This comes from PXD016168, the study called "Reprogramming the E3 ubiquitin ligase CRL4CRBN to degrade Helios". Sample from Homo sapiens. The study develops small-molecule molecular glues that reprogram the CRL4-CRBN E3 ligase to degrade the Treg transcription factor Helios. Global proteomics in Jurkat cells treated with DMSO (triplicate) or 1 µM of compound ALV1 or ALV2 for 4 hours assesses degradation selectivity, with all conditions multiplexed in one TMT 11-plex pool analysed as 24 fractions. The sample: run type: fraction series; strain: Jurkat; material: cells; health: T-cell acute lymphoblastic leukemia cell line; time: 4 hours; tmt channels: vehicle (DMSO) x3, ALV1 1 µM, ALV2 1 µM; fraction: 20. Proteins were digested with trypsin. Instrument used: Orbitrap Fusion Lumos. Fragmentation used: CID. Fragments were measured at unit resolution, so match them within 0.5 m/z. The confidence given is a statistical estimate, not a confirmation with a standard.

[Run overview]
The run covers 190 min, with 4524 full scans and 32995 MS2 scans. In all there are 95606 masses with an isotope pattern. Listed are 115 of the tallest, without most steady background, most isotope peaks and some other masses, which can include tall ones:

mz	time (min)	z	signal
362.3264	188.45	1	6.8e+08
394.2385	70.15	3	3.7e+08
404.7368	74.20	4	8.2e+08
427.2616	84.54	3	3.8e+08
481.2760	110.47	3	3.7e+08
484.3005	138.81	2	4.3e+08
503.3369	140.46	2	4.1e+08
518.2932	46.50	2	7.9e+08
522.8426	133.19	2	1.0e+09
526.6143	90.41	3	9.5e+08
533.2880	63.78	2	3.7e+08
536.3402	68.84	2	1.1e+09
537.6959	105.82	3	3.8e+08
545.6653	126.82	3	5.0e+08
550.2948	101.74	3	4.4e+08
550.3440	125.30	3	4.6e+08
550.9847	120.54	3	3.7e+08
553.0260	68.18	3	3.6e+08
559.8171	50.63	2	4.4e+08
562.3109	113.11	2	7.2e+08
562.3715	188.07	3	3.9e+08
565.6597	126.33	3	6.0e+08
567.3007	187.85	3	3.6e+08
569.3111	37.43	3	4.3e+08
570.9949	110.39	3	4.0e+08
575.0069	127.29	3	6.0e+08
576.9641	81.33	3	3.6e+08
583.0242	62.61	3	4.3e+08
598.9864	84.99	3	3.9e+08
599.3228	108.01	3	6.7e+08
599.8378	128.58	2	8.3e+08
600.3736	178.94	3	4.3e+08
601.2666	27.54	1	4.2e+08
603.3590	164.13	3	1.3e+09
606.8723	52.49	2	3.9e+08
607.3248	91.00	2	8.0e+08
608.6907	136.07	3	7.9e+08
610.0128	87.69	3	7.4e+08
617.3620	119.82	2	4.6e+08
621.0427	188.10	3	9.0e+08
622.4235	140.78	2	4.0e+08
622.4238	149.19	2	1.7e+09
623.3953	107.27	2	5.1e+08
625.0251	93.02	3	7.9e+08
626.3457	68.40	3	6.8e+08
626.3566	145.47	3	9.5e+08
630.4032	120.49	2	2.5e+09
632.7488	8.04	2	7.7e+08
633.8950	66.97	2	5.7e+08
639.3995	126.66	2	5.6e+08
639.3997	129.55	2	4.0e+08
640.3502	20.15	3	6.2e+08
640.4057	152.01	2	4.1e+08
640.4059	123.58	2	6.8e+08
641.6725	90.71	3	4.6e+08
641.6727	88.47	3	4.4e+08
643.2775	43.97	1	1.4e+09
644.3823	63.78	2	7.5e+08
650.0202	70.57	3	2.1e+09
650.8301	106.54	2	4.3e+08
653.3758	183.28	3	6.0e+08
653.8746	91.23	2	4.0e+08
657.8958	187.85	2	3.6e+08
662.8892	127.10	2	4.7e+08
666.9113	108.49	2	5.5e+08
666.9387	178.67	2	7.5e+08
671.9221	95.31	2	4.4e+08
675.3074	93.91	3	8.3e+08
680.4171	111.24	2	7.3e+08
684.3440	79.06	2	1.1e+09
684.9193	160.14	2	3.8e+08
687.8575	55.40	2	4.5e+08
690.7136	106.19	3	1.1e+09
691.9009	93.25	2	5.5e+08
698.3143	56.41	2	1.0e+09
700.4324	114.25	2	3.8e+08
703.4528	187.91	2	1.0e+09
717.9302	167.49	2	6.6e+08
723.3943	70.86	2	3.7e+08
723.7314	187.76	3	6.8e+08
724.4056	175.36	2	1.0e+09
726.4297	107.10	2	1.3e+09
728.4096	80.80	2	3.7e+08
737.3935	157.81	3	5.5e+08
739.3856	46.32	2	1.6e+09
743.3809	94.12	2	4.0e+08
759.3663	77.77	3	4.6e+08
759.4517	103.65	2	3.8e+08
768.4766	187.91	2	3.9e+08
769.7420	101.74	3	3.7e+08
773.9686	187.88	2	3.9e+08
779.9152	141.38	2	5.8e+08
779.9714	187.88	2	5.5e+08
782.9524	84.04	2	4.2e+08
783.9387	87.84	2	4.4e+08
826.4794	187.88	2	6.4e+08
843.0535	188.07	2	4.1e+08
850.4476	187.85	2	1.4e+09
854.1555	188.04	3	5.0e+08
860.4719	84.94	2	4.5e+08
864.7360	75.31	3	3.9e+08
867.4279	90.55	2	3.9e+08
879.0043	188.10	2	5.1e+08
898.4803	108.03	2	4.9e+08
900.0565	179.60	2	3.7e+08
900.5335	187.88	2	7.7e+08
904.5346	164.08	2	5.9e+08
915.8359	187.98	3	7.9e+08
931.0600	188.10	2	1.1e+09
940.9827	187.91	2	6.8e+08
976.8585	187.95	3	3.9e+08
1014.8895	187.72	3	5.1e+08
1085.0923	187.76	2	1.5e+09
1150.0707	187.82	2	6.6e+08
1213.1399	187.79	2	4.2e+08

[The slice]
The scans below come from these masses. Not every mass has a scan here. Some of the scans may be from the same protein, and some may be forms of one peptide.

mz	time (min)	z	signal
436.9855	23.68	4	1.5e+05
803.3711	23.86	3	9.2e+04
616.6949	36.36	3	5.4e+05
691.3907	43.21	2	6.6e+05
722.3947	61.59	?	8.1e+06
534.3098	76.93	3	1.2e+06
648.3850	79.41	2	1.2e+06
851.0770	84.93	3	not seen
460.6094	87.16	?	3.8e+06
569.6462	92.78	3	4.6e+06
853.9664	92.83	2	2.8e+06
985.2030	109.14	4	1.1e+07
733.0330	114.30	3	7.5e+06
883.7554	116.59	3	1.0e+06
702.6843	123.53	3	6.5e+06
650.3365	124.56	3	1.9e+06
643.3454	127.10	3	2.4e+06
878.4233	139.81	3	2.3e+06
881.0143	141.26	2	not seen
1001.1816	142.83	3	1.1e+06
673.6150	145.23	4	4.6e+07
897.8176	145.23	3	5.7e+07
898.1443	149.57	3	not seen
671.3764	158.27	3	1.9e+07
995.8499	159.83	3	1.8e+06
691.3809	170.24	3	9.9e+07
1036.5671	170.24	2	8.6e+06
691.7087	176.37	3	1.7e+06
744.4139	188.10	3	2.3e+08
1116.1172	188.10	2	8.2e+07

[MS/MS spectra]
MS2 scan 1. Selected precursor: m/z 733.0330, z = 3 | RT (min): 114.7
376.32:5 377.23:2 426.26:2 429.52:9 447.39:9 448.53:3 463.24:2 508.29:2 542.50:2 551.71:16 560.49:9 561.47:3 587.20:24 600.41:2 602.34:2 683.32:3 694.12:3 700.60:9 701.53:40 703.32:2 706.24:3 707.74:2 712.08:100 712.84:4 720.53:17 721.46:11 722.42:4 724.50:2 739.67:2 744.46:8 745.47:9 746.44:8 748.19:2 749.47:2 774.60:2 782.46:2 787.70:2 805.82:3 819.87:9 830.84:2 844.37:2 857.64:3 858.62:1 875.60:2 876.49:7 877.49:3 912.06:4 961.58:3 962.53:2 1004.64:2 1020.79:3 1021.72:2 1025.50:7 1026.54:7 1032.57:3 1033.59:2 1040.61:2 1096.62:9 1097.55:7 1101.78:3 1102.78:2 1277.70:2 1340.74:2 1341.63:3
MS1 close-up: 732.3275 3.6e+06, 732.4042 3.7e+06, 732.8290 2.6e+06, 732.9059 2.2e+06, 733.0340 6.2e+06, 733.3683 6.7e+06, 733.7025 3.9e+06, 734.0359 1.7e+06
Explained peaks:
376.32	y1 +K[+229.1629]
447.39	y2 +A
560.49	y3 +L
720.53	y4 +C[+57.0215]
857.64	y5 +H
429.52	y5^2
1004.64	y6 +F
1101.78	y7 +P
551.71	y7^2
587.20	y8^2 +A
1025.50	b6
1096.62	b7 +A
1340.74	b9 +PF
448.53	y2 isotope
561.47	y3 isotope
858.62	y5 isotope
1097.55	b7 isotope
1102.78	y7 isotope
Peptide candidates:
1. [+229.1629]-EM[+15.9949]ENFEAPFHC[+57.0215]LAK[+229.1629] [firm, 99%]
From: Intraflagellar transport protein 27 homolog (IFT27, Q9BW83)

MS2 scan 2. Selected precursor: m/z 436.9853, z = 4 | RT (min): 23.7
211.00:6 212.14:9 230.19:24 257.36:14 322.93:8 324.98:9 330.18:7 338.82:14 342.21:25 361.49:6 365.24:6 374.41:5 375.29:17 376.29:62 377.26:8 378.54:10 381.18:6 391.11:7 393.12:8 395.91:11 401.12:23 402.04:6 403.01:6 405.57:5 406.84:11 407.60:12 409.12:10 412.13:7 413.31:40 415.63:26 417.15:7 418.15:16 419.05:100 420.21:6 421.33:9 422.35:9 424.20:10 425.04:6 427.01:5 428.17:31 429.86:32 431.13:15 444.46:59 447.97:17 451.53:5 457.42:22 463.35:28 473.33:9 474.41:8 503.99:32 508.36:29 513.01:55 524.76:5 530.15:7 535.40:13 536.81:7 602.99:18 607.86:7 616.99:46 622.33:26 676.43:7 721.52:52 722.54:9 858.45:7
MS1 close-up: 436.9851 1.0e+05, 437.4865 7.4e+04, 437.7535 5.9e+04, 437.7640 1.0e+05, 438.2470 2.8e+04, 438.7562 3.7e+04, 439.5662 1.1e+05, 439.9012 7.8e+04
Explained peaks:
376.29	y1 +K[+229.1629]
257.36	y2^2 +H
676.43	y3 +Y
338.82	y3^2
395.91	y4^2 +N
444.46	y5^2 +P
513.01	y6^2 +H
413.31	y8^3 +NV
393.12	b1 +[+229.1629]-Y
508.36	b2 +D
622.33	b3 +N
721.52	b4 +V
858.45	b5 +H
429.86	b5^2
535.40	b7^2 +PN
616.99	b8^2 +Y
457.42	b9^3 +H
365.24	a1
377.26	y1 isotope
722.54	b4 isotope
Peptide candidates:
1. [+229.1629]-YDNVHPNYHK[+229.1629] [firm, 99%]
From: Eukaryotic translation initiation factor 3 subunit L (EIF3L, Q9Y262)

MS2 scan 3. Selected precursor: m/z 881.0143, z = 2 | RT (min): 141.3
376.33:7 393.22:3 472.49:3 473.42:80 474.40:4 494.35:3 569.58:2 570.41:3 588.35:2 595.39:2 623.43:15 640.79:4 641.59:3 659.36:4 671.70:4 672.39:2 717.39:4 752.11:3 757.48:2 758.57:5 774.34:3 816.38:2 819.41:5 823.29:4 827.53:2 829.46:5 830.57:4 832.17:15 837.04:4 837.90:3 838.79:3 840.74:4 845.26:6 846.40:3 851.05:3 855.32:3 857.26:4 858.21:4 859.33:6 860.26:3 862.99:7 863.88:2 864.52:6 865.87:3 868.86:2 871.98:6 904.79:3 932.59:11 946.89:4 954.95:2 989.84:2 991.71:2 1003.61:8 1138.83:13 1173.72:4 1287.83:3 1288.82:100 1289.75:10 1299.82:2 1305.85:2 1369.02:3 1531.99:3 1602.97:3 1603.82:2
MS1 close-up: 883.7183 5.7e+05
Explained peaks:
376.33	y1 +K[+229.1629]
473.42	y2 +P
588.35	y3 +D
758.57	y5 +GL
829.46	y6 +A
1138.83	y9 +PVI
393.22	b1 +[+229.1629]-Y
494.35	b2 +T
623.43	b3 +E
819.41	b5 +PV
932.59	b6 +I
1003.61	b7 +A
1173.72	b9 +GL
1288.82	b10 +D
595.39	a3
474.40	y2 isotope
830.57	y6 isotope
1289.75	b10 isotope
Peptide candidates:
1. [+229.1629]-YTEPVIAGLDPK[+229.1629] [firm, 99%]
From: Proteasome subunit beta type-3 (PSMB3, P49720)

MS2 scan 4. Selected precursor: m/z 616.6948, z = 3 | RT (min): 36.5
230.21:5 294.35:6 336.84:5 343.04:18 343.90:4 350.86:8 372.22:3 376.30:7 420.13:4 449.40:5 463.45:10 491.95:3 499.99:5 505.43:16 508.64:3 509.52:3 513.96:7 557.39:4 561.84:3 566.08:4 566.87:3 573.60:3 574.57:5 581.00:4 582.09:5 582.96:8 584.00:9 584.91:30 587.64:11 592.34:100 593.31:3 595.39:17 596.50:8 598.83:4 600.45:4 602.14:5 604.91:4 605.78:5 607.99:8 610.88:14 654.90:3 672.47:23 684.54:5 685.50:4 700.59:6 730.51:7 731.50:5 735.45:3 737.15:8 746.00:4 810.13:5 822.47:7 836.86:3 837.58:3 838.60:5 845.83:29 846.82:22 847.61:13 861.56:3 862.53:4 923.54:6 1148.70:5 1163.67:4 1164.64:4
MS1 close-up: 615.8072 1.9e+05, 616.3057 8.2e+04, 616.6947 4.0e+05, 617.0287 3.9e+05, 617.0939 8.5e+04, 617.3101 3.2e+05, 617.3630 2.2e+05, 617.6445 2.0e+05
Explained peaks:
376.30	y1 +K[+229.1629]
505.43	y2 +E
735.45	y4 +DD
822.47	y5 +S
923.54	y6 +T
1148.70	y8 +PQ
587.64	b1 +[+229.1629]-K[+229.1629]
700.59	b2 +L
350.86	b2^2
463.45	b4^2 +PQ
513.96	b5^2 +T
557.39	b6^2 +S
672.47	b8^2 +DD
737.15	b9^2 +E
610.88	precursor-H2O^3
Peptide candidates:
1. [+229.1629]-K[+229.1629]LPQTSDDEK[+229.1629] [firm, 99%]
From: SRA stem-loop-interacting RNA-binding protein, mitochondrial (SLIRP, Q9GZT3)

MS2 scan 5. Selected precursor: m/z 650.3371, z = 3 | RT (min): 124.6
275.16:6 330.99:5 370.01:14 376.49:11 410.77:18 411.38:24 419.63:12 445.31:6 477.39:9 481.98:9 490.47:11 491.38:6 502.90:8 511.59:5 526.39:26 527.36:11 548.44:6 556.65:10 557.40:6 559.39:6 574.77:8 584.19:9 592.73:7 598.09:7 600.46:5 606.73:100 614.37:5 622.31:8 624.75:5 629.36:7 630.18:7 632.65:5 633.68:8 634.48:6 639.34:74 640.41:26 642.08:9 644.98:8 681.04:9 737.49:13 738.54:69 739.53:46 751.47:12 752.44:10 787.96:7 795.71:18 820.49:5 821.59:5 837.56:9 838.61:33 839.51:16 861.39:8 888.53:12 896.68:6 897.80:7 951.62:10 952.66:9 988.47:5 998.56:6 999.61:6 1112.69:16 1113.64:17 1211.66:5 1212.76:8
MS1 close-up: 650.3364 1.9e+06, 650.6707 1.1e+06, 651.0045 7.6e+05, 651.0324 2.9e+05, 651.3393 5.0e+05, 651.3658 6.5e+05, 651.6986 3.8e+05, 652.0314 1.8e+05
Explained peaks:
411.38	y3 +HVR
526.39	y4 +N[+0.9840]
639.34	y5 +L
738.54	y6 +V
370.01	y6^2
837.56	y7 +V
419.63	y7^2
951.62	y8 +N
556.65	y9^2 +C[+57.0215]
490.47	b2 +[+229.1629]-LF
751.47	b4 +C[+57.0215]T
376.49	b4^2
998.56	b6 +SC[+57.0215]
1112.69	b7 +N
1211.66	b8 +V
606.73	b8^2
838.61	b12^2 or b5
527.36	y4 isotope
640.41	y5 isotope
Peptide candidates:
1. [+229.1629]-LFC[+57.0215]TSC[+57.0215]NVVLN[+0.9840]HVR [firm, 98%]
From: CGG triplet repeat-binding protein 1 (CGGBP1, Q9UFW8)

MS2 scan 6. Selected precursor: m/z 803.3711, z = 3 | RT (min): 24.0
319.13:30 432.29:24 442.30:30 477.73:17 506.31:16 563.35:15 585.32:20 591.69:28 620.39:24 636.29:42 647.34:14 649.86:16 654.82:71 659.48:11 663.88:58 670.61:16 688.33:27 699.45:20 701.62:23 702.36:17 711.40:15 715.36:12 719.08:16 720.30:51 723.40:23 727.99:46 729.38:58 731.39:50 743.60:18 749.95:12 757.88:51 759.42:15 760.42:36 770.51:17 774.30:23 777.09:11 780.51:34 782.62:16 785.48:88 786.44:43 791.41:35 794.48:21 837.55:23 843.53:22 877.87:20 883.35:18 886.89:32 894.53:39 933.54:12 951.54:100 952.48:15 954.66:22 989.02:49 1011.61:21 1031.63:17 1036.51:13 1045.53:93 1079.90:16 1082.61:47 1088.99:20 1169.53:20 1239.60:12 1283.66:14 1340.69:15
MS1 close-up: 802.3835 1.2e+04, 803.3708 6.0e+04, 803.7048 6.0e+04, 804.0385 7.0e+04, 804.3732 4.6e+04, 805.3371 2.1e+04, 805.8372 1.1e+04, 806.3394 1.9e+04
Explained peaks:
319.13	y3 +SGR
432.29	y4 +I
636.29	y6 +GF
723.40	y7 +S
780.51	y8 +G
837.55	y9 +G
894.53	y10 +G
951.54	y11 +G
1082.61	y12 +M
1169.53	y13 +S
585.32	y13^2
1283.66	y15 +GG
1340.69	y16 +G
699.45	y17^2 +G
727.99	y18^2 +G
883.35	b9
442.30	b9^2
954.66	b10 +A
477.73	b10^2
1011.61	b11 +G
506.31	b11^2
563.35	b13^2 +GG
1239.60	b15 +GG
620.39	b15^2
663.88	b16^2 +S
729.38	b17^2 +M
757.88	b18^2 +G
843.53	b21^2 +GGG
886.89	b22^2 +S
989.02	b24^2 +GF
1045.53	b25^2 +I
1088.99	b26^2 +S
933.54	y11-H2O
719.08	y18-H2O^2
654.82	b16-H2O^2
1036.51	b25-H2O^2
877.87	y23^2 or b22-H2O^2
952.48	y11 isotope
Peptide candidates:
1. [+229.1629]-HSSGGGGGGAGGGGGSMGGGGSGFISGR [firm, 99%]
From: Protein AF-17 (MLLT6, P55198)

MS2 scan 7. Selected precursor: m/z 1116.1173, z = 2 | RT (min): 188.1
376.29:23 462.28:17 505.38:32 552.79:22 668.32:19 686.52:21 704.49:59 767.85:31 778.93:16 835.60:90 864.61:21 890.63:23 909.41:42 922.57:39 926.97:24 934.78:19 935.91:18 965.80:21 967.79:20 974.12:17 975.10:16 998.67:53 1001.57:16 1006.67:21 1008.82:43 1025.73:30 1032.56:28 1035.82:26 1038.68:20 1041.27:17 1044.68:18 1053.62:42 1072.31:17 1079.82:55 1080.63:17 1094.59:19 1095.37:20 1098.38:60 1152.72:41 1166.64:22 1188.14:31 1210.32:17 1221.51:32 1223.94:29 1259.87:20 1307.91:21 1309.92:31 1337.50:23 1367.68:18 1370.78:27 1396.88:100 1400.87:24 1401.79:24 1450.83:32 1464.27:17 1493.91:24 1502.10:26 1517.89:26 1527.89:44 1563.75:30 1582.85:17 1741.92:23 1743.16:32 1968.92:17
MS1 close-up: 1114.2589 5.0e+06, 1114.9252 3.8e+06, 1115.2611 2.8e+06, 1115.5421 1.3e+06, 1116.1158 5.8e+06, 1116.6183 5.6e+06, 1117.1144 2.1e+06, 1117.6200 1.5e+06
Explained peaks:
376.29	y1 +K[+229.1629]
505.38	y2 +E
1008.82	y6
1079.82	y7 +A
1309.92	y9 +MV
1396.88	y10 +S
1527.89	y11 +M
1741.92	y13 +TL
704.49	b4
835.60	b5 +M
922.57	b6 +S
1053.62	b7 +M
1152.72	b8 +V
1450.83	b11 +ANL
686.52	b4-H2O
462.28	a2
1080.63	y7 isotope
Peptide candidates:
1. [+229.1629]-PYTLMSMVANLLYEK[+229.1629] [firm, 99%]
From: Proteasome subunit beta type-3 (PSMB3, P49720)

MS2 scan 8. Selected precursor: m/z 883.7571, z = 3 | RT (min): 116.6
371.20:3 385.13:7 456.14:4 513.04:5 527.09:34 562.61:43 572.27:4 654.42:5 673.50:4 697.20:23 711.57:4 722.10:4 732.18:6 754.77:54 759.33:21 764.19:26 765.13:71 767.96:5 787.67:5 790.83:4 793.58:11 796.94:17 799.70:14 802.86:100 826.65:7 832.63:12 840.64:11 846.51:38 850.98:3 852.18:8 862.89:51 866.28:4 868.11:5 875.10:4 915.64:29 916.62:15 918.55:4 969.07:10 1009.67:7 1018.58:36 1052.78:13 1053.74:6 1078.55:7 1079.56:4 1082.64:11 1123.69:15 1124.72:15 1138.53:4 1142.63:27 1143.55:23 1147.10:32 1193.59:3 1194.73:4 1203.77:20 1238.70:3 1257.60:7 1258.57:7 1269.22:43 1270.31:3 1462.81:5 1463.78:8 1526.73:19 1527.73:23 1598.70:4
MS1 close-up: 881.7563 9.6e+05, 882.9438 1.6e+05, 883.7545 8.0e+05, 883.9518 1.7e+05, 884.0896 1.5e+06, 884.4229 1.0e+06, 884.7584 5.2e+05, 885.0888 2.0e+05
Explained peaks:
1142.63	y10
1257.60	y11 +D
1526.73	y14 +PGD
764.19	y14^2
799.70	y15^2 +A
654.42	y18^3 +ILH
915.64	b6
1052.78	b7 +H
527.09	b7^2
1123.69	b8 +A
562.61	b8^2
697.20	b11^2 +PGD
754.77	b12^2 +D
802.86	b13^2 +P
1203.77	b9-NH3
916.62	b6 isotope
1053.74	b7 isotope
1143.55	y10 isotope
Peptide candidates:
1. [+229.1629]-VC[+57.0215]ISILHAPGDDPM[+15.9949]GYESSAER [good, 90%]
From: Ubiquitin-conjugating enzyme E2 G2 (UBE2G2, P60604)

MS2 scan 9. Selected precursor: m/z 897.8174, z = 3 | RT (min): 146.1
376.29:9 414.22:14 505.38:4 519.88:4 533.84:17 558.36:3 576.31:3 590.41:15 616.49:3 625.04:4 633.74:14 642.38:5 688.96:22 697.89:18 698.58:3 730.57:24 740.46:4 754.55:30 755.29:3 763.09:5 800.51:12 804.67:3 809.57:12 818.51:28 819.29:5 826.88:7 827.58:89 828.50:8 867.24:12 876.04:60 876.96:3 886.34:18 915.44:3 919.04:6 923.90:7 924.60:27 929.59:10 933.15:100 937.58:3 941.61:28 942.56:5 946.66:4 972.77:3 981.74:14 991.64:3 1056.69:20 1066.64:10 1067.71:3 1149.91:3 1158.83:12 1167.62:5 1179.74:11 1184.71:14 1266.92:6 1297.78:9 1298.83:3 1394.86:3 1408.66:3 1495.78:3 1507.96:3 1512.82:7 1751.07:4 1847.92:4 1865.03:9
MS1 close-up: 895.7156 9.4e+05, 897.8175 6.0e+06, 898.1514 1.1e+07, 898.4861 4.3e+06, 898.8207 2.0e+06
Explained peaks:
376.29	y1 +K[+229.1629]
505.38	y2 +E
730.57	y4 +PQ
827.58	y5 +P
414.22	y5^2
941.61	y6 +N
1056.69	y7 +D
1184.71	y8 +Q
1297.78	y9 +L
1512.82	y11 +SQ
946.66	y14^2 +EHL
558.36	b3 +[+229.1629]-LSQ
800.51	b5 +LE
929.59	b6 +E
1066.64	b7 +H
533.84	b7^2
1179.74	b8 +L
590.41	b8^2
1266.92	b9 +S
633.74	b9^2
1394.86	b10 +Q
697.89	b10^2
1507.96	b11 +L
754.55	b11^2
818.51	b12^2 +Q
1751.07	b13 +D
876.04	b13^2
1865.03	b14 +N
933.15	b14^2
981.74	b15^2 +P
1158.83	b18^2 +PQE
616.49	y3-NH3
1167.62	y8-NH3
804.67	y12-H2O^2
937.58	y14-H2O^2
625.04	b9-H2O^2
688.96	b10-H2O^2
867.24	b13-H2O^2
972.77	b15-H2O^2
809.57	y5-H2O or b12-H2O^2
828.50	y5 isotope
942.56	y6 isotope
1298.83	y9 isotope
Peptide candidates:
1. [+229.1629]-LSQLEEHLSQLQDNPPQEK[+229.1629] [firm, 99%]
From: Nuclear mitotic apparatus protein 1 (NUMA1, Q14980)

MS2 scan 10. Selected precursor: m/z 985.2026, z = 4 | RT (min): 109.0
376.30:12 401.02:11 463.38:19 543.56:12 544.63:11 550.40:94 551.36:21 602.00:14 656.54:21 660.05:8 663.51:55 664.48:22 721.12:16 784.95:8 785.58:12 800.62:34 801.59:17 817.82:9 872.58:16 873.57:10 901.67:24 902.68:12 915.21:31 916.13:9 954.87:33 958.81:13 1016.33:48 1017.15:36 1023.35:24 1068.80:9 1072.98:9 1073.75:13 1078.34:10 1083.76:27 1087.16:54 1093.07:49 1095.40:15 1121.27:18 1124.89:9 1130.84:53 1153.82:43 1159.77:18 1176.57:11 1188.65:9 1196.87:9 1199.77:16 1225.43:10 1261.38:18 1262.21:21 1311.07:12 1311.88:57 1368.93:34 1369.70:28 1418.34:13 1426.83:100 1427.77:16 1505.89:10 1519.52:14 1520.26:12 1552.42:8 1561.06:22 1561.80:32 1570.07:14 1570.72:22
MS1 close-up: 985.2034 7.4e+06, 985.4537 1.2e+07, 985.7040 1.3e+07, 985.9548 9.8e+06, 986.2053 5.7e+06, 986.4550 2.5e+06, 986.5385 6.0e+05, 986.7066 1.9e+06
Explained peaks:
376.30	y1 +K[+229.1629]
463.38	y2 +S
550.40	y3 +S
663.51	y4 +L
800.62	y5 +H
401.02	y5^2
901.67	y6 +T
602.00	y8^2 +DW
954.87	y15^2
656.54	b4
872.58	b6 +SE
543.56	b8^2 +GR
1311.88	b10 +PE
721.12	b11^2 +E
915.21	b14^2 +QME
958.81	b15^2 +S
1016.33	b16^2 +D
1072.98	b17^2 +N
1196.87	b19^2 +C[+57.0215]S
1225.43	b20^2 +G
1311.07	b22^2 +GD
1368.93	b23^2 +D
1519.52	b25^2 +DW
1570.07	b26^2 +T
1176.57	y19-H2O^2
784.95	b12^2 or y19-H2O^3
551.36	y3 isotope
664.48	y4 isotope
801.59	y5 isotope
873.57	b6 isotope
902.68	y6 isotope
Peptide candidates:
1. [+229.1629]-IALESEGRPEEQMESDNC[+57.0215]SGGDDDWTHLSSK[+229.1629] [firm, 99%]
From: Sequestosome-1 (SQSTM1, Q13501)

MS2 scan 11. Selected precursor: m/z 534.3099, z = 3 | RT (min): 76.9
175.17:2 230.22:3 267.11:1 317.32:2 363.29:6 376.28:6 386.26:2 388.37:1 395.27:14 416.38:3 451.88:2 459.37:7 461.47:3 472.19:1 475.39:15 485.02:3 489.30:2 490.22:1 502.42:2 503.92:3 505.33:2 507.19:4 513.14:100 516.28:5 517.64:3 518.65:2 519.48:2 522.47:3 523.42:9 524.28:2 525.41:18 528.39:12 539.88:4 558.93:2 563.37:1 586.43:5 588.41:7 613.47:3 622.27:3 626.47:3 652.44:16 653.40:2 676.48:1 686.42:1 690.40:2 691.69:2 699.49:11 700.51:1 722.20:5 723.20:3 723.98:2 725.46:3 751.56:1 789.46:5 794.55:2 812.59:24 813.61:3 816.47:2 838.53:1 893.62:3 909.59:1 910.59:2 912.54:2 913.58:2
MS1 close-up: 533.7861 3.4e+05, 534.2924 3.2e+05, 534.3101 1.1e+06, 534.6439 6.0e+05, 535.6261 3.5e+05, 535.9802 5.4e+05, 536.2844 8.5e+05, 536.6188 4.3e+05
Explained peaks:
376.28	y1 +K[+229.1629]
523.42	y2 +M[+15.9949]
652.44	y3 +E
789.46	y4 +H
395.27	y4^2
586.43	b3 +[+229.1629]-ELN
699.49	b4 +I
812.59	b5 +L
475.39	b6^2 +H
539.88	b7^2 +E
528.39	precursor-H2O^3
524.28	y2 isotope
653.40	y3 isotope
700.51	b4 isotope
813.61	b5 isotope
Peptide candidates:
1. [+229.1629]-ELNILHEM[+15.9949]K[+229.1629] [firm, 99%]
From: Integrin alpha-4 (ITGA4, P13612)

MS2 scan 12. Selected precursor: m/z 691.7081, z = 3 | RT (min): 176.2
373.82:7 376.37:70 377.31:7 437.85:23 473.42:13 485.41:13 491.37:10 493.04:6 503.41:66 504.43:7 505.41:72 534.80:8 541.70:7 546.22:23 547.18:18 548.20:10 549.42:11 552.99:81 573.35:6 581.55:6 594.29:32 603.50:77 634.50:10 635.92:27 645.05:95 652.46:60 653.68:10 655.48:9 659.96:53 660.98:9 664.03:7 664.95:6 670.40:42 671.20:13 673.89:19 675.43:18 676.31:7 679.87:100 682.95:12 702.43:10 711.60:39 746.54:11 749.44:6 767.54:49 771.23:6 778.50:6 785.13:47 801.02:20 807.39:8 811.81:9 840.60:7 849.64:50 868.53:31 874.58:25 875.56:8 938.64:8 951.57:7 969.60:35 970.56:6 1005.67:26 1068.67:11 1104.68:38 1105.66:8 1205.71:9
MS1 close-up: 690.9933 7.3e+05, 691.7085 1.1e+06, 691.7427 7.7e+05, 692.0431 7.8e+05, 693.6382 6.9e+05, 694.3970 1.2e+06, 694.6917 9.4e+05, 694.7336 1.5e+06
Explained peaks:
376.37	y1 +K[+229.1629]
505.41	y2 +Q[+0.9840]
652.46	y3 +F
767.54	y4 +D
868.53	y5 +T
969.60	y6 +T
485.41	y6^2
1068.67	y7 +V
534.80	y7^2
675.43	b4
746.54	b5 +A
373.82	b5^2
874.58	b6 +Q
437.85	b6^2
1005.67	b7 +M
503.41	b7^2
1104.68	b8 +V
552.99	b8^2
1205.71	b9 +T
603.50	b9^2
711.60	b11^2 +TD
785.13	b12^2 +F
849.64	b13^2 +Q[+0.9840]
634.50	y3-H2O
749.44	y4-H2O
951.57	y6-H2O
655.48	y9-H2O^2
645.05	b10-H2O^2
702.43	b11-H2O^2
676.31	b4 isotope
875.56	b6 isotope
970.56	y6 isotope
1105.66	b8 isotope
Peptide candidates:
1. [+229.1629]-FGIQAQMVTTDFQ[+0.9840]K[+229.1629] [firm, 99%]
From: Proteasome subunit beta type-3 (PSMB3, P49720)

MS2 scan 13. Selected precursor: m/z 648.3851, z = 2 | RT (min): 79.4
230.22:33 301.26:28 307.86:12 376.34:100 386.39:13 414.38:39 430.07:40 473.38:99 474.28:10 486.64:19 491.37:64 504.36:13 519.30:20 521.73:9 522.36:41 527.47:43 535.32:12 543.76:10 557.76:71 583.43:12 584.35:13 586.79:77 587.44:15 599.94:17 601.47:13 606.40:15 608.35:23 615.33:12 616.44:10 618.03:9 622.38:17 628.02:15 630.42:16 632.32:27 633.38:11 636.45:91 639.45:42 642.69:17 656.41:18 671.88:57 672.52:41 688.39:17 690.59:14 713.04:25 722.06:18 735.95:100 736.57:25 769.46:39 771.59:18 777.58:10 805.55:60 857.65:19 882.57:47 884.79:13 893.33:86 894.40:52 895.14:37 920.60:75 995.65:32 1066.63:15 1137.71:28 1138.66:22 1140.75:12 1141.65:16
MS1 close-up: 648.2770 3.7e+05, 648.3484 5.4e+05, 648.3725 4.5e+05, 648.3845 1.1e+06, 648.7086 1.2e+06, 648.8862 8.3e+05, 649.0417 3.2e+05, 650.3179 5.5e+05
Explained peaks:
376.34	y1 +K[+229.1629]
491.37	y2 +D
606.40	y3 +D
769.46	y4 +Y
882.57	y5 +L
995.65	y6 +I
301.26	b1 +[+229.1629]-A
414.38	b2 +I
527.47	b3 +L
690.59	b4 +Y
805.55	b5 +D
920.60	b6 +D
672.52	b4-H2O
386.39	a2
777.58	a5
639.45	precursor-H2O^2
Peptide candidates:
1. [+229.1629]-AILYDDK[+229.1629] [firm, 99%]
From: 5'-3' DNA helicase ZGRF1 (ZGRF1, Q86YA3)

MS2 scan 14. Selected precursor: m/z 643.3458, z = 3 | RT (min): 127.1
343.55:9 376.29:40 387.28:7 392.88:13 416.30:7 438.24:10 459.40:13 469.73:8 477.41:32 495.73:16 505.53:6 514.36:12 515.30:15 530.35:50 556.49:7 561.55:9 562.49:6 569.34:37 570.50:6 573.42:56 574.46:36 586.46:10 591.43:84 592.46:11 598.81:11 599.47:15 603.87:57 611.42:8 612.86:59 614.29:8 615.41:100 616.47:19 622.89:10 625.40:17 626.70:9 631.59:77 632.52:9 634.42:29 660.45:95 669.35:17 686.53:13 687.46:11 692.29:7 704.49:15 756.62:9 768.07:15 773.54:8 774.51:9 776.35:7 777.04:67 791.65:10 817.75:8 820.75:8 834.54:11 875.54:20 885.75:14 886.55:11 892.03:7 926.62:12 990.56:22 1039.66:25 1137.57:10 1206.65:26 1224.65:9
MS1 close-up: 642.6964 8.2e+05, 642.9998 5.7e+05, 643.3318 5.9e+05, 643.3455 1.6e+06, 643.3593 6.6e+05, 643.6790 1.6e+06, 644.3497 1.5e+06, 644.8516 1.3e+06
Explained peaks:
376.29	y1 +K[+229.1629]
477.41	y2 +T
591.43	y3 +N
704.49	y4 +I
791.65	y5 +S
469.73	y6^2 +F
416.30	b2 +[+229.1629]-DA
515.30	b3 +V
776.35	b5 +TC[+57.0215]
875.54	b6 +V
438.24	b6^2
990.56	b7 +D
495.73	b7^2
1137.57	b8 +F
569.34	b8^2
1224.65	b9 +S
612.86	b9^2
669.35	b10^2 +I
777.04	b12^2 +NT
459.40	y2-H2O
573.42	y3-H2O
686.53	y4-H2O
773.54	y5-H2O
774.51	y5-NH3
1206.65	b9-H2O
603.87	b9-H2O^2
660.45	b10-H2O^2
768.07	b12-H2O^2
592.46	y3 isotope
Peptide candidates:
1. [+229.1629]-DAVTC[+57.0215]VDFSINTK[+229.1629] [firm, 99%]
From: POC1 centriolar protein homolog A (POC1A, Q8NBT0)

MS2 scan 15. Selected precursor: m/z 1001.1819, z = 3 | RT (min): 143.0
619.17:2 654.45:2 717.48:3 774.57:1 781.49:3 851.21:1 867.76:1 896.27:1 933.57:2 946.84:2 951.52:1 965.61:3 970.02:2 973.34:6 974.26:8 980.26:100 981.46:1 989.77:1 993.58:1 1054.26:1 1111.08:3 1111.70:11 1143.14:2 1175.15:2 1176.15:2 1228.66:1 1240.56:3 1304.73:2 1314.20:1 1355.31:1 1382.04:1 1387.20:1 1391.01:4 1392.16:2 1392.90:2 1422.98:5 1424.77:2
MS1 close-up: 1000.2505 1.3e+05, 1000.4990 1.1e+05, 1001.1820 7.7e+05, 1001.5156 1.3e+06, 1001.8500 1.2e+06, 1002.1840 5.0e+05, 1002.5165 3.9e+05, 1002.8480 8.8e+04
Explained peaks:
781.49	y4
1111.08	b18^2
980.26	y6-NH3
Peptide candidates:
1. [+229.1629]-TC[+57.0215]YPLESRPSLSLGTITDEEM[+15.9949]K[+229.1629] [good, 90%]
From: Nuclear mitotic apparatus protein 1 (NUMA1, Q14980)

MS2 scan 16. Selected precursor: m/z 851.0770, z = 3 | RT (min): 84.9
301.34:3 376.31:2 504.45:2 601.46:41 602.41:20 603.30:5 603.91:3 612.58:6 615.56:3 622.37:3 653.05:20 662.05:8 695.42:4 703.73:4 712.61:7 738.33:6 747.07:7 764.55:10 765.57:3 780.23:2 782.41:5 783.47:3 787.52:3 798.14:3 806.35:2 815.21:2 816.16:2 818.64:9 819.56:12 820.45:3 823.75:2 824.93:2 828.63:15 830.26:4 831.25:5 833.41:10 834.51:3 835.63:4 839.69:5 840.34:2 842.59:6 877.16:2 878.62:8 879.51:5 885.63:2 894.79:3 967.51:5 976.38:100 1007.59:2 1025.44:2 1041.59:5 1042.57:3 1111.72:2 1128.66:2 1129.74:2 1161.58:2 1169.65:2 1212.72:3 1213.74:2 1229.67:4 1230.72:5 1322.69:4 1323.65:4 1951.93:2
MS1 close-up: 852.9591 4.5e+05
Explained peaks:
376.31	y1 +K[+229.1629]
504.45	y2 +Q
601.46	y3 +P
301.34	y3^2
764.55	y4 +Y
878.62	y5 +N
1041.59	y6 +Y
1128.66	y7 +S
1229.67	y8 +T
615.56	y8^2
695.42	b4
782.41	b5 +S
879.51	b6 +P
1007.59	b7 +Q
612.58	b9^2 +DT
1322.69	b10 +V
662.05	b10^2
712.61	b11^2 +T
976.38	b15^2
1212.72	y8-NH3
653.05	b10-H2O^2
747.07	b12-H2O^2
828.63	b13-H2O^2 or y12-NH3^2
602.41	y3 isotope
765.57	y4 isotope
783.47	b5 isotope
1042.57	y6 isotope
1213.74	y8-NH3 isotope
Peptide candidates:
1. [+229.1629]-SC[+57.0215]SMSPQDTVTSYNYPQK[+229.1629] [firm, 99%]
From: UDP-N-acetylglucosamine transferase subunit ALG13 (ALG13, Q9NP73)

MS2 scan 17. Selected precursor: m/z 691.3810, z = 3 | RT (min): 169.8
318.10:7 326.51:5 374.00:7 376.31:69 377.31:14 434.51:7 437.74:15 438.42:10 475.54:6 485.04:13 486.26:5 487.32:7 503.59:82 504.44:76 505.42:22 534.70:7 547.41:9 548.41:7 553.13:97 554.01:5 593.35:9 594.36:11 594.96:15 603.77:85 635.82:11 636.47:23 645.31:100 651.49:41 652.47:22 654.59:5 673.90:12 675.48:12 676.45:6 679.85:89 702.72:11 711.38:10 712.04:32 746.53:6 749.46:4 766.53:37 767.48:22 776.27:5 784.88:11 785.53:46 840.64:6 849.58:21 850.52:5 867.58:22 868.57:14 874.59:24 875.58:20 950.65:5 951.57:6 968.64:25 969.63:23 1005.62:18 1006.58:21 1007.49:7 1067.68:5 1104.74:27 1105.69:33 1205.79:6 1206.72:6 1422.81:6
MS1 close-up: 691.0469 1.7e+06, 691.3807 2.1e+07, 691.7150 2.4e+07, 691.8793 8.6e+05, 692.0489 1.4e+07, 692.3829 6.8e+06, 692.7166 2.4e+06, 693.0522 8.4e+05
Relative to scan 12, this peptide measures about 0.98 Da lighter. Shared peaks include scan 12's b8, b8^2, b9, b9^2, b11^2, b12^2, y1 and y6^2.
Explained peaks:
376.31	y1 +K[+229.1629]
504.44	y2 +Q
651.49	y3 +F
326.51	y3^2
766.53	y4 +D
867.58	y5 +T
968.64	y6 +T
485.04	y6^2
1067.68	y7 +V
547.41	b3 +[+229.1629]-FGI
675.48	b4 +Q
746.53	b5 +A
874.59	b6 +Q
1005.62	b7 +M
503.59	b7^2
1104.74	b8 +V
553.13	b8^2
1205.79	b9 +T
603.77	b9^2
711.38	b11^2 +TD
784.88	b12^2 +F
487.32	y2-NH3
749.46	y4-NH3
950.65	y6-H2O
951.57	y6-NH3
594.36	b9-H2O^2
702.72	b11-H2O^2
505.42	y2 isotope
652.47	y3 isotope
676.45	b4 isotope
767.48	y4 isotope
868.57	y5 isotope
Peptide candidates:
1. [+229.1629]-FGIQAQMVTTDFQK[+229.1629] [firm, 99%]
From: Proteasome subunit beta type-3 (PSMB3, P49720)

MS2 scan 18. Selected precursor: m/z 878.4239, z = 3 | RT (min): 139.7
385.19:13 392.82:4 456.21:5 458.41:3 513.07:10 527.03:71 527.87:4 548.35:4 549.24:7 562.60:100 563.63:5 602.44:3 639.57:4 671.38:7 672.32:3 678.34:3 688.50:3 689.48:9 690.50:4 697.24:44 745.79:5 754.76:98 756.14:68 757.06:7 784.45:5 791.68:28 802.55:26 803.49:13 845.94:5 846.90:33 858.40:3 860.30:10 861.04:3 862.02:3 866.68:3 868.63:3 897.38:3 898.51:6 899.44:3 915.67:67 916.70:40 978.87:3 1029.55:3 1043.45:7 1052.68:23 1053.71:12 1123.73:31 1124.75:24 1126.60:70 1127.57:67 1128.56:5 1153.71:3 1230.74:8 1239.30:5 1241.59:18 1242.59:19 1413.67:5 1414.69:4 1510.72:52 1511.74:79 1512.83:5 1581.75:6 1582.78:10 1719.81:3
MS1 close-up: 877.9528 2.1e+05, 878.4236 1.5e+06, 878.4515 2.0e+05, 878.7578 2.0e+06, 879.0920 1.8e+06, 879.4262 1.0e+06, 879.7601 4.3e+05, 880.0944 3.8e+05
Compared with scan 8, this peptide measures about 16.00 Da lighter. Shared peaks include scan 8's b6, b7, b7^2, b8, b8^2, b11^2 and b12^2. Moved by the same mass, divided by the ion's charge: scan 8's y10 to 1126.60, y11 to 1241.59, y14 to 1510.72, y14^2 to 756.14, y15^2 to 791.68.
Explained peaks:
549.24	y5
678.34	y6 +E
898.51	y8 +GY
1029.55	y9 +M
1126.60	y10 +P
1241.59	y11 +D
1413.67	y13 +GD
1510.72	y14 +P
756.14	y14^2
1581.75	y15 +A
791.68	y15^2
860.30	y16^2 +H
602.44	b3 +[+229.1629]-VC[+57.0215]I
689.48	b4 +S
802.55	b5 +I
915.67	b6 +L
1052.68	b7 +H
527.03	b7^2
1123.73	b8 +A
562.60	b8^2
639.57	b10^2 +PG
697.24	b11^2 +D
754.76	b12^2 +D
868.63	b14^2 +PM
671.38	b4-H2O
784.45	b5-H2O
672.32	b4-H2O isotope
690.50	b4 isotope
803.49	b5 isotope
899.44	y8 isotope
1053.71	b7 isotope
1124.75	b8 isotope
1414.69	y13 isotope
Peptide candidates:
1. [+229.1629]-VC[+57.0215]ISILHAPGDDPMGYESSAER [firm, 99%]
From: Ubiquitin-conjugating enzyme E2 G2 (UBE2G2, P60604)

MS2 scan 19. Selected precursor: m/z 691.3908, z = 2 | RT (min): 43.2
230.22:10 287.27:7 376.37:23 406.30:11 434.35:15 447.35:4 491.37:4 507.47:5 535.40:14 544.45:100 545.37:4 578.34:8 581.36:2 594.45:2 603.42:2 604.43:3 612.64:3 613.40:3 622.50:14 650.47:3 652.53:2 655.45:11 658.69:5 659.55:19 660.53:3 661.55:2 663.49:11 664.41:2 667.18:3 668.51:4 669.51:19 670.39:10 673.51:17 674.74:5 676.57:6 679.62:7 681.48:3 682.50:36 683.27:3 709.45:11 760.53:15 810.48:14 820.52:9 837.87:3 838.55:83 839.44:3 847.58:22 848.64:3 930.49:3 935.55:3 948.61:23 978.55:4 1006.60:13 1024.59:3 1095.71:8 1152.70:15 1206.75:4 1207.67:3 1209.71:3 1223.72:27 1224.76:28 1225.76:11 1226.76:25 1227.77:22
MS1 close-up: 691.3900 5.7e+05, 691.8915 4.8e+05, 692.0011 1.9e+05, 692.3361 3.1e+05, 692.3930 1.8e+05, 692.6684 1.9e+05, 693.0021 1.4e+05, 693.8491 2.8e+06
Explained peaks:
376.37	y1 +K[+229.1629]
447.35	y2 +A
544.45	y3 +P
673.51	y4 +E
760.53	y5 +S
847.58	y6 +S
948.61	y7 +T
1095.71	y8 +F
287.27	b1 +[+229.1629]-G
434.35	b2 +F
535.40	b3 +T
622.50	b4 +S
709.45	b5 +S
838.55	b6 +E
935.55	b7 +P
1006.60	b8 +A
655.45	y4-H2O
604.43	b4-H2O
820.52	b6-H2O
406.30	a2
507.47	a3
594.45	a4
681.48	a5
810.48	a6
682.50	precursor-H2O^2
545.37	y3 isotope
839.44	b6 isotope
848.64	y6 isotope
Peptide candidates:
1. [+229.1629]-GFTSSEPAK[+229.1629] [firm, 99%]
From: Protein phosphatase 1D (PPM1D, O15297)

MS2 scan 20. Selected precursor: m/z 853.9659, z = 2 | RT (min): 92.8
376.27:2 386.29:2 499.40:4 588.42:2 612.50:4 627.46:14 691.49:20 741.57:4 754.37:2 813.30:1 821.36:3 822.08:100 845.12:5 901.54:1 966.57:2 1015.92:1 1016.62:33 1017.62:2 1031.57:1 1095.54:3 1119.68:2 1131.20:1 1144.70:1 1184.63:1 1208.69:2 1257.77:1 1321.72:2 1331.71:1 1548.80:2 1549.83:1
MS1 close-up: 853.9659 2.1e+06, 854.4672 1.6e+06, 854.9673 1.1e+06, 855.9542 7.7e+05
Explained peaks:
691.49	y4
966.57	y6 +C[+57.0215]D
386.29	b2 +[+229.1629]-GV
499.40	b3 +L
612.50	b4 +I
741.57	b5 +E
901.54	b6 +C[+57.0215]
1016.62	b7 +D
1184.63	b9 +PA
1331.71	b10 +M[+15.9949]
845.12	precursor-H2O^2
1017.62	b7 isotope
Peptide candidates:
1. [+229.1629]-GVLIEC[+57.0215]DPAM[+15.9949]K[+229.1629] [firm, 99%]
From: General transcription factor IIH subunit 5 (GTF2H5, Q6ZYL4)

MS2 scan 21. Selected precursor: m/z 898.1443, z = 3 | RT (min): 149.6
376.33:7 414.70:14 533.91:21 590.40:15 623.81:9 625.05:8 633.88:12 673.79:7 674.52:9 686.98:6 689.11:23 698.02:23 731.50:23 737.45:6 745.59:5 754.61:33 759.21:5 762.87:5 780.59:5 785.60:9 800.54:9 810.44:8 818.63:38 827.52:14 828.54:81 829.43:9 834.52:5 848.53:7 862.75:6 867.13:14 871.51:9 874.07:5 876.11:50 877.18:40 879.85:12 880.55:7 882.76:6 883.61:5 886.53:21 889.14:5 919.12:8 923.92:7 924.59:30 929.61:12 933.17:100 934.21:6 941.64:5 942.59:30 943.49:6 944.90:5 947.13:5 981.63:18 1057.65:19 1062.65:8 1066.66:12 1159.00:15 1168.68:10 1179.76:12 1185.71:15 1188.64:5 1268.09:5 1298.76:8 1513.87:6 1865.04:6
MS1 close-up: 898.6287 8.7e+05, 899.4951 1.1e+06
Compared with scan 9, the neutral mass is about 0.98 Da heavier. Recurring here: that scan's b13^2, b14, b14^2, b15^2, b18^2, y1, y5^2 and y14^2.
Explained peaks:
376.33	y1 +K[+229.1629]
731.50	y4 +PQ[+0.9840]E
828.54	y5 +P
414.70	y5^2
942.59	y6 +N
1057.65	y7 +D
1185.71	y8 +Q
1298.76	y9 +L
1513.87	y11 +SQ
882.76	y13^2 +HL
947.13	y14^2 +E
800.54	b5
929.61	b6 +E
1066.66	b7 +H
533.91	b7^2
1179.76	b8 +L
590.40	b8^2
633.88	b9^2 +S
698.02	b10^2 +Q
754.61	b11^2 +L
818.63	b12^2 +Q
876.11	b13^2 +D
1865.04	b14 +N
933.17	b14^2
981.63	b15^2 +P
1159.00	b18^2 +PQ[+0.9840]E
1168.68	y8-NH3
689.11	b10-H2O^2
745.59	b11-H2O^2
867.13	b13-H2O^2
829.43	y5 isotope
943.49	y6 isotope
Peptide candidates:
1. [+229.1629]-LSQLEEHLSQLQDNPPQ[+0.9840]EK[+229.1629] [good, 95%]
From: Nuclear mitotic apparatus protein 1 (NUMA1, Q14980)

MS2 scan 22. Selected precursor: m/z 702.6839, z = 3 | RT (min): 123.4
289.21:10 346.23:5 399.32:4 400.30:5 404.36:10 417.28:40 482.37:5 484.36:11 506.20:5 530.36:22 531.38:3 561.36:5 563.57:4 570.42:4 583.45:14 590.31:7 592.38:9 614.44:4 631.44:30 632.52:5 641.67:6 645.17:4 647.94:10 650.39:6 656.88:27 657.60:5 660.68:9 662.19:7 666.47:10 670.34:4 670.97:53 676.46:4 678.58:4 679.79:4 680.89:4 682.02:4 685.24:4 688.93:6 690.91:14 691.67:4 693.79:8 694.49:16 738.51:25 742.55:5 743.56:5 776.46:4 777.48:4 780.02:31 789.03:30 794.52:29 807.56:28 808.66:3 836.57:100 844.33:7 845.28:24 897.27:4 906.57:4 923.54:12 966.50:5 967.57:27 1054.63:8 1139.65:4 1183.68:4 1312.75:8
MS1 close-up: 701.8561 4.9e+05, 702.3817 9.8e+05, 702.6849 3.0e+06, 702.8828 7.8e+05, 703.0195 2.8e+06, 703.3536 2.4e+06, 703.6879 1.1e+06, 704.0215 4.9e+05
Explained peaks:
289.21	y2 +NR
417.28	y3 +Q
530.36	y4 +I
631.44	y5 +T
794.52	y6 +Y
923.54	y7 +E
1139.65	y9 +SE
570.42	y9^2
650.39	y10^2 +C[+57.0215]
694.49	b4
807.56	b5 +L
404.36	b5^2
967.57	b6 +C[+57.0215]
484.36	b6^2
1054.63	b7 +S
1183.68	b8 +E
592.38	b8^2
1312.75	b9 +E
656.88	b9^2
738.51	b10^2 +Y
789.03	b11^2 +T
966.50	b14^2 +IQN
399.32	y3-H2O
400.30	y3-NH3
614.44	y5-NH3
776.46	y6-H2O
777.48	y6-NH3
561.36	y9-H2O^2
676.46	b4-H2O
583.45	b8-H2O^2
647.94	b9-H2O^2
780.02	b11-H2O^2
836.57	b12-H2O^2
666.47	a4
531.38	y4 isotope
632.52	y5 isotope
808.66	b5 isotope
Peptide candidates:
1. [+229.1629]-TYSILC[+57.0215]SEEYTIQNR [firm, 99%]
From: Cohesin subunit SA-1 (STAG1, Q8WVM7)

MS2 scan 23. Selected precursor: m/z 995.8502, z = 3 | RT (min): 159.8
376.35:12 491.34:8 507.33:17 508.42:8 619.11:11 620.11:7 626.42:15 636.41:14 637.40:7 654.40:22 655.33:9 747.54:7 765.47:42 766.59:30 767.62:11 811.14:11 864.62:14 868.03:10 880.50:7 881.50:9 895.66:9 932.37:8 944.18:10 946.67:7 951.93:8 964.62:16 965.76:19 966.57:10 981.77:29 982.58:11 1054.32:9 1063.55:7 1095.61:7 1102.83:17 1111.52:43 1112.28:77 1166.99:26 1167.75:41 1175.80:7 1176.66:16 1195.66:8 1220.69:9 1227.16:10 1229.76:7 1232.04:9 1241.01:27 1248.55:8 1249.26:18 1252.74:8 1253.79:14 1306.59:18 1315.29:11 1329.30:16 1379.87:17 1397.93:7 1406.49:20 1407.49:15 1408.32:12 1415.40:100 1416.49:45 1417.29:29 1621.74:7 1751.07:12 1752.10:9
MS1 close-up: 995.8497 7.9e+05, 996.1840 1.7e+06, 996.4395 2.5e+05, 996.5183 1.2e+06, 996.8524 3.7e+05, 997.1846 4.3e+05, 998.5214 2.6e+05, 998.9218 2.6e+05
Explained peaks:
376.35	y1 +K[+229.1629]
507.33	y2 +M
765.47	y4 +EE
880.50	y5 +D
981.77	y6 +T
1195.66	y8 +TI
1252.74	y9 +G
1248.55	y20^2
491.34	b2 +[+229.1629]-TC[+57.0215]
654.40	b3 +Y
864.62	b5 +PL
619.11	b8^2 +ESR
811.14	b12^2
946.67	b15^2 +LGT
1111.52	b18^2 +ITD
1175.80	b19^2 +E
747.54	y4-H2O
1063.55	b7-NH3
626.42	a3
1166.99	y19^2 or b19-H2O^2
508.42	y2 isotope
655.33	b3 isotope
982.58	y6 isotope
Peptide candidates:
1. [+229.1629]-TC[+57.0215]YPLESRPSLSLGTITDEEMK[+229.1629] [firm, 99%]
From: Nuclear mitotic apparatus protein 1 (NUMA1, Q14980)

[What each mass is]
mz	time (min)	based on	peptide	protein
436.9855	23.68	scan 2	[+229.1629]-YDNVHPNYHK[+229.1629]	EIF3L
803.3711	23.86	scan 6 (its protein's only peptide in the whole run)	[+229.1629]-HSSGGGGGGAGGGGGSMGGGGSGFISGR	MLLT6 (rests on one peptide)
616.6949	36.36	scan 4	[+229.1629]-K[+229.1629]LPQTSDDEK[+229.1629]	SLIRP
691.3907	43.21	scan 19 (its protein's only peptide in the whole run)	[+229.1629]-GFTSSEPAK[+229.1629]	PPM1D (rests on one peptide)
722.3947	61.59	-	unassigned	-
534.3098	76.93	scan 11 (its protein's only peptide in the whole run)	[+229.1629]-ELNILHEM[+15.9949]K[+229.1629]	ITGA4 (rests on one peptide)
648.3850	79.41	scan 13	[+229.1629]-AILYDDK[+229.1629]	ZGRF1
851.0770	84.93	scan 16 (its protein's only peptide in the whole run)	[+229.1629]-SC[+57.0215]SMSPQDTVTSYNYPQK[+229.1629]	ALG13 (rests on one peptide)
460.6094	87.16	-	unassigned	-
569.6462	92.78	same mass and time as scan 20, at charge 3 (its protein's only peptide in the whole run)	[+229.1629]-GVLIEC[+57.0215]DPAM[+15.9949]K[+229.1629]	GTF2H5 (rests on one peptide)
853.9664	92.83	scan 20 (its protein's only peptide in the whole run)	[+229.1629]-GVLIEC[+57.0215]DPAM[+15.9949]K[+229.1629]	GTF2H5 (rests on one peptide)
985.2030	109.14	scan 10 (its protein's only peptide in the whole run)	[+229.1629]-IALESEGRPEEQMESDNC[+57.0215]SGGDDDWTHLSSK[+229.1629]	SQSTM1 (rests on one peptide)
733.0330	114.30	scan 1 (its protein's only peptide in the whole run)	[+229.1629]-EM[+15.9949]ENFEAPFHC[+57.0215]LAK[+229.1629]	IFT27 (rests on one peptide)
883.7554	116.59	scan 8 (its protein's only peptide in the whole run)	[+229.1629]-VC[+57.0215]ISILHAPGDDPM[+15.9949]GYESSAER	UBE2G2 (rests on one peptide)
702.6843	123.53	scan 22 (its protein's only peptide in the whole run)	[+229.1629]-TYSILC[+57.0215]SEEYTIQNR	STAG1 (rests on one peptide)
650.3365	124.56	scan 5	[+229.1629]-LFC[+57.0215]TSC[+57.0215]NVVLN[+0.9840]HVR	CGGBP1
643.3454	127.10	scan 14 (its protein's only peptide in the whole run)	[+229.1629]-DAVTC[+57.0215]VDFSINTK[+229.1629]	POC1A (rests on one peptide)
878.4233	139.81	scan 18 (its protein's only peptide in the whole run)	[+229.1629]-VC[+57.0215]ISILHAPGDDPMGYESSAER	UBE2G2 (rests on one peptide)
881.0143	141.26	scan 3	[+229.1629]-YTEPVIAGLDPK[+229.1629]	PSMB3
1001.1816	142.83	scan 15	[+229.1629]-TC[+57.0215]YPLESRPSLSLGTITDEEM[+15.9949]K[+229.1629]	NUMA1
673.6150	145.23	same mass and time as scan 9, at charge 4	[+229.1629]-LSQLEEHLSQLQDNPPQEK[+229.1629]	NUMA1
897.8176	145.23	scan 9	[+229.1629]-LSQLEEHLSQLQDNPPQEK[+229.1629]	NUMA1
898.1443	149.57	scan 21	[+229.1629]-LSQLEEHLSQLQDNPPQ[+0.9840]EK[+229.1629]	NUMA1
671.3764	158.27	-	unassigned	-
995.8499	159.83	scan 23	[+229.1629]-TC[+57.0215]YPLESRPSLSLGTITDEEMK[+229.1629]	NUMA1
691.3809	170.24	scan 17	[+229.1629]-FGIQAQMVTTDFQK[+229.1629]	PSMB3
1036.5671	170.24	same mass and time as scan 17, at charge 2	[+229.1629]-FGIQAQMVTTDFQK[+229.1629]	PSMB3
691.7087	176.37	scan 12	[+229.1629]-FGIQAQMVTTDFQ[+0.9840]K[+229.1629]	PSMB3
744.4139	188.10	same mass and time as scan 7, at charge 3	[+229.1629]-PYTLMSMVANLLYEK[+229.1629]	PSMB3
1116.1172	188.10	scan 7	[+229.1629]-PYTLMSMVANLLYEK[+229.1629]	PSMB3

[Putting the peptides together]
- Scans 3, 7, 12 and 17: 3 peptides of Proteasome subunit beta type-3 (PSMB3, P49720). These scans cover residues 28-41, 84-98 and 104-115 of its 205 residues.
- Scans 9, 15, 21 and 23: 2 peptides of Nuclear mitotic apparatus protein 1 (NUMA1, Q14980). These scans cover residues 387-405 and 1936-1957 of its 2115 residues.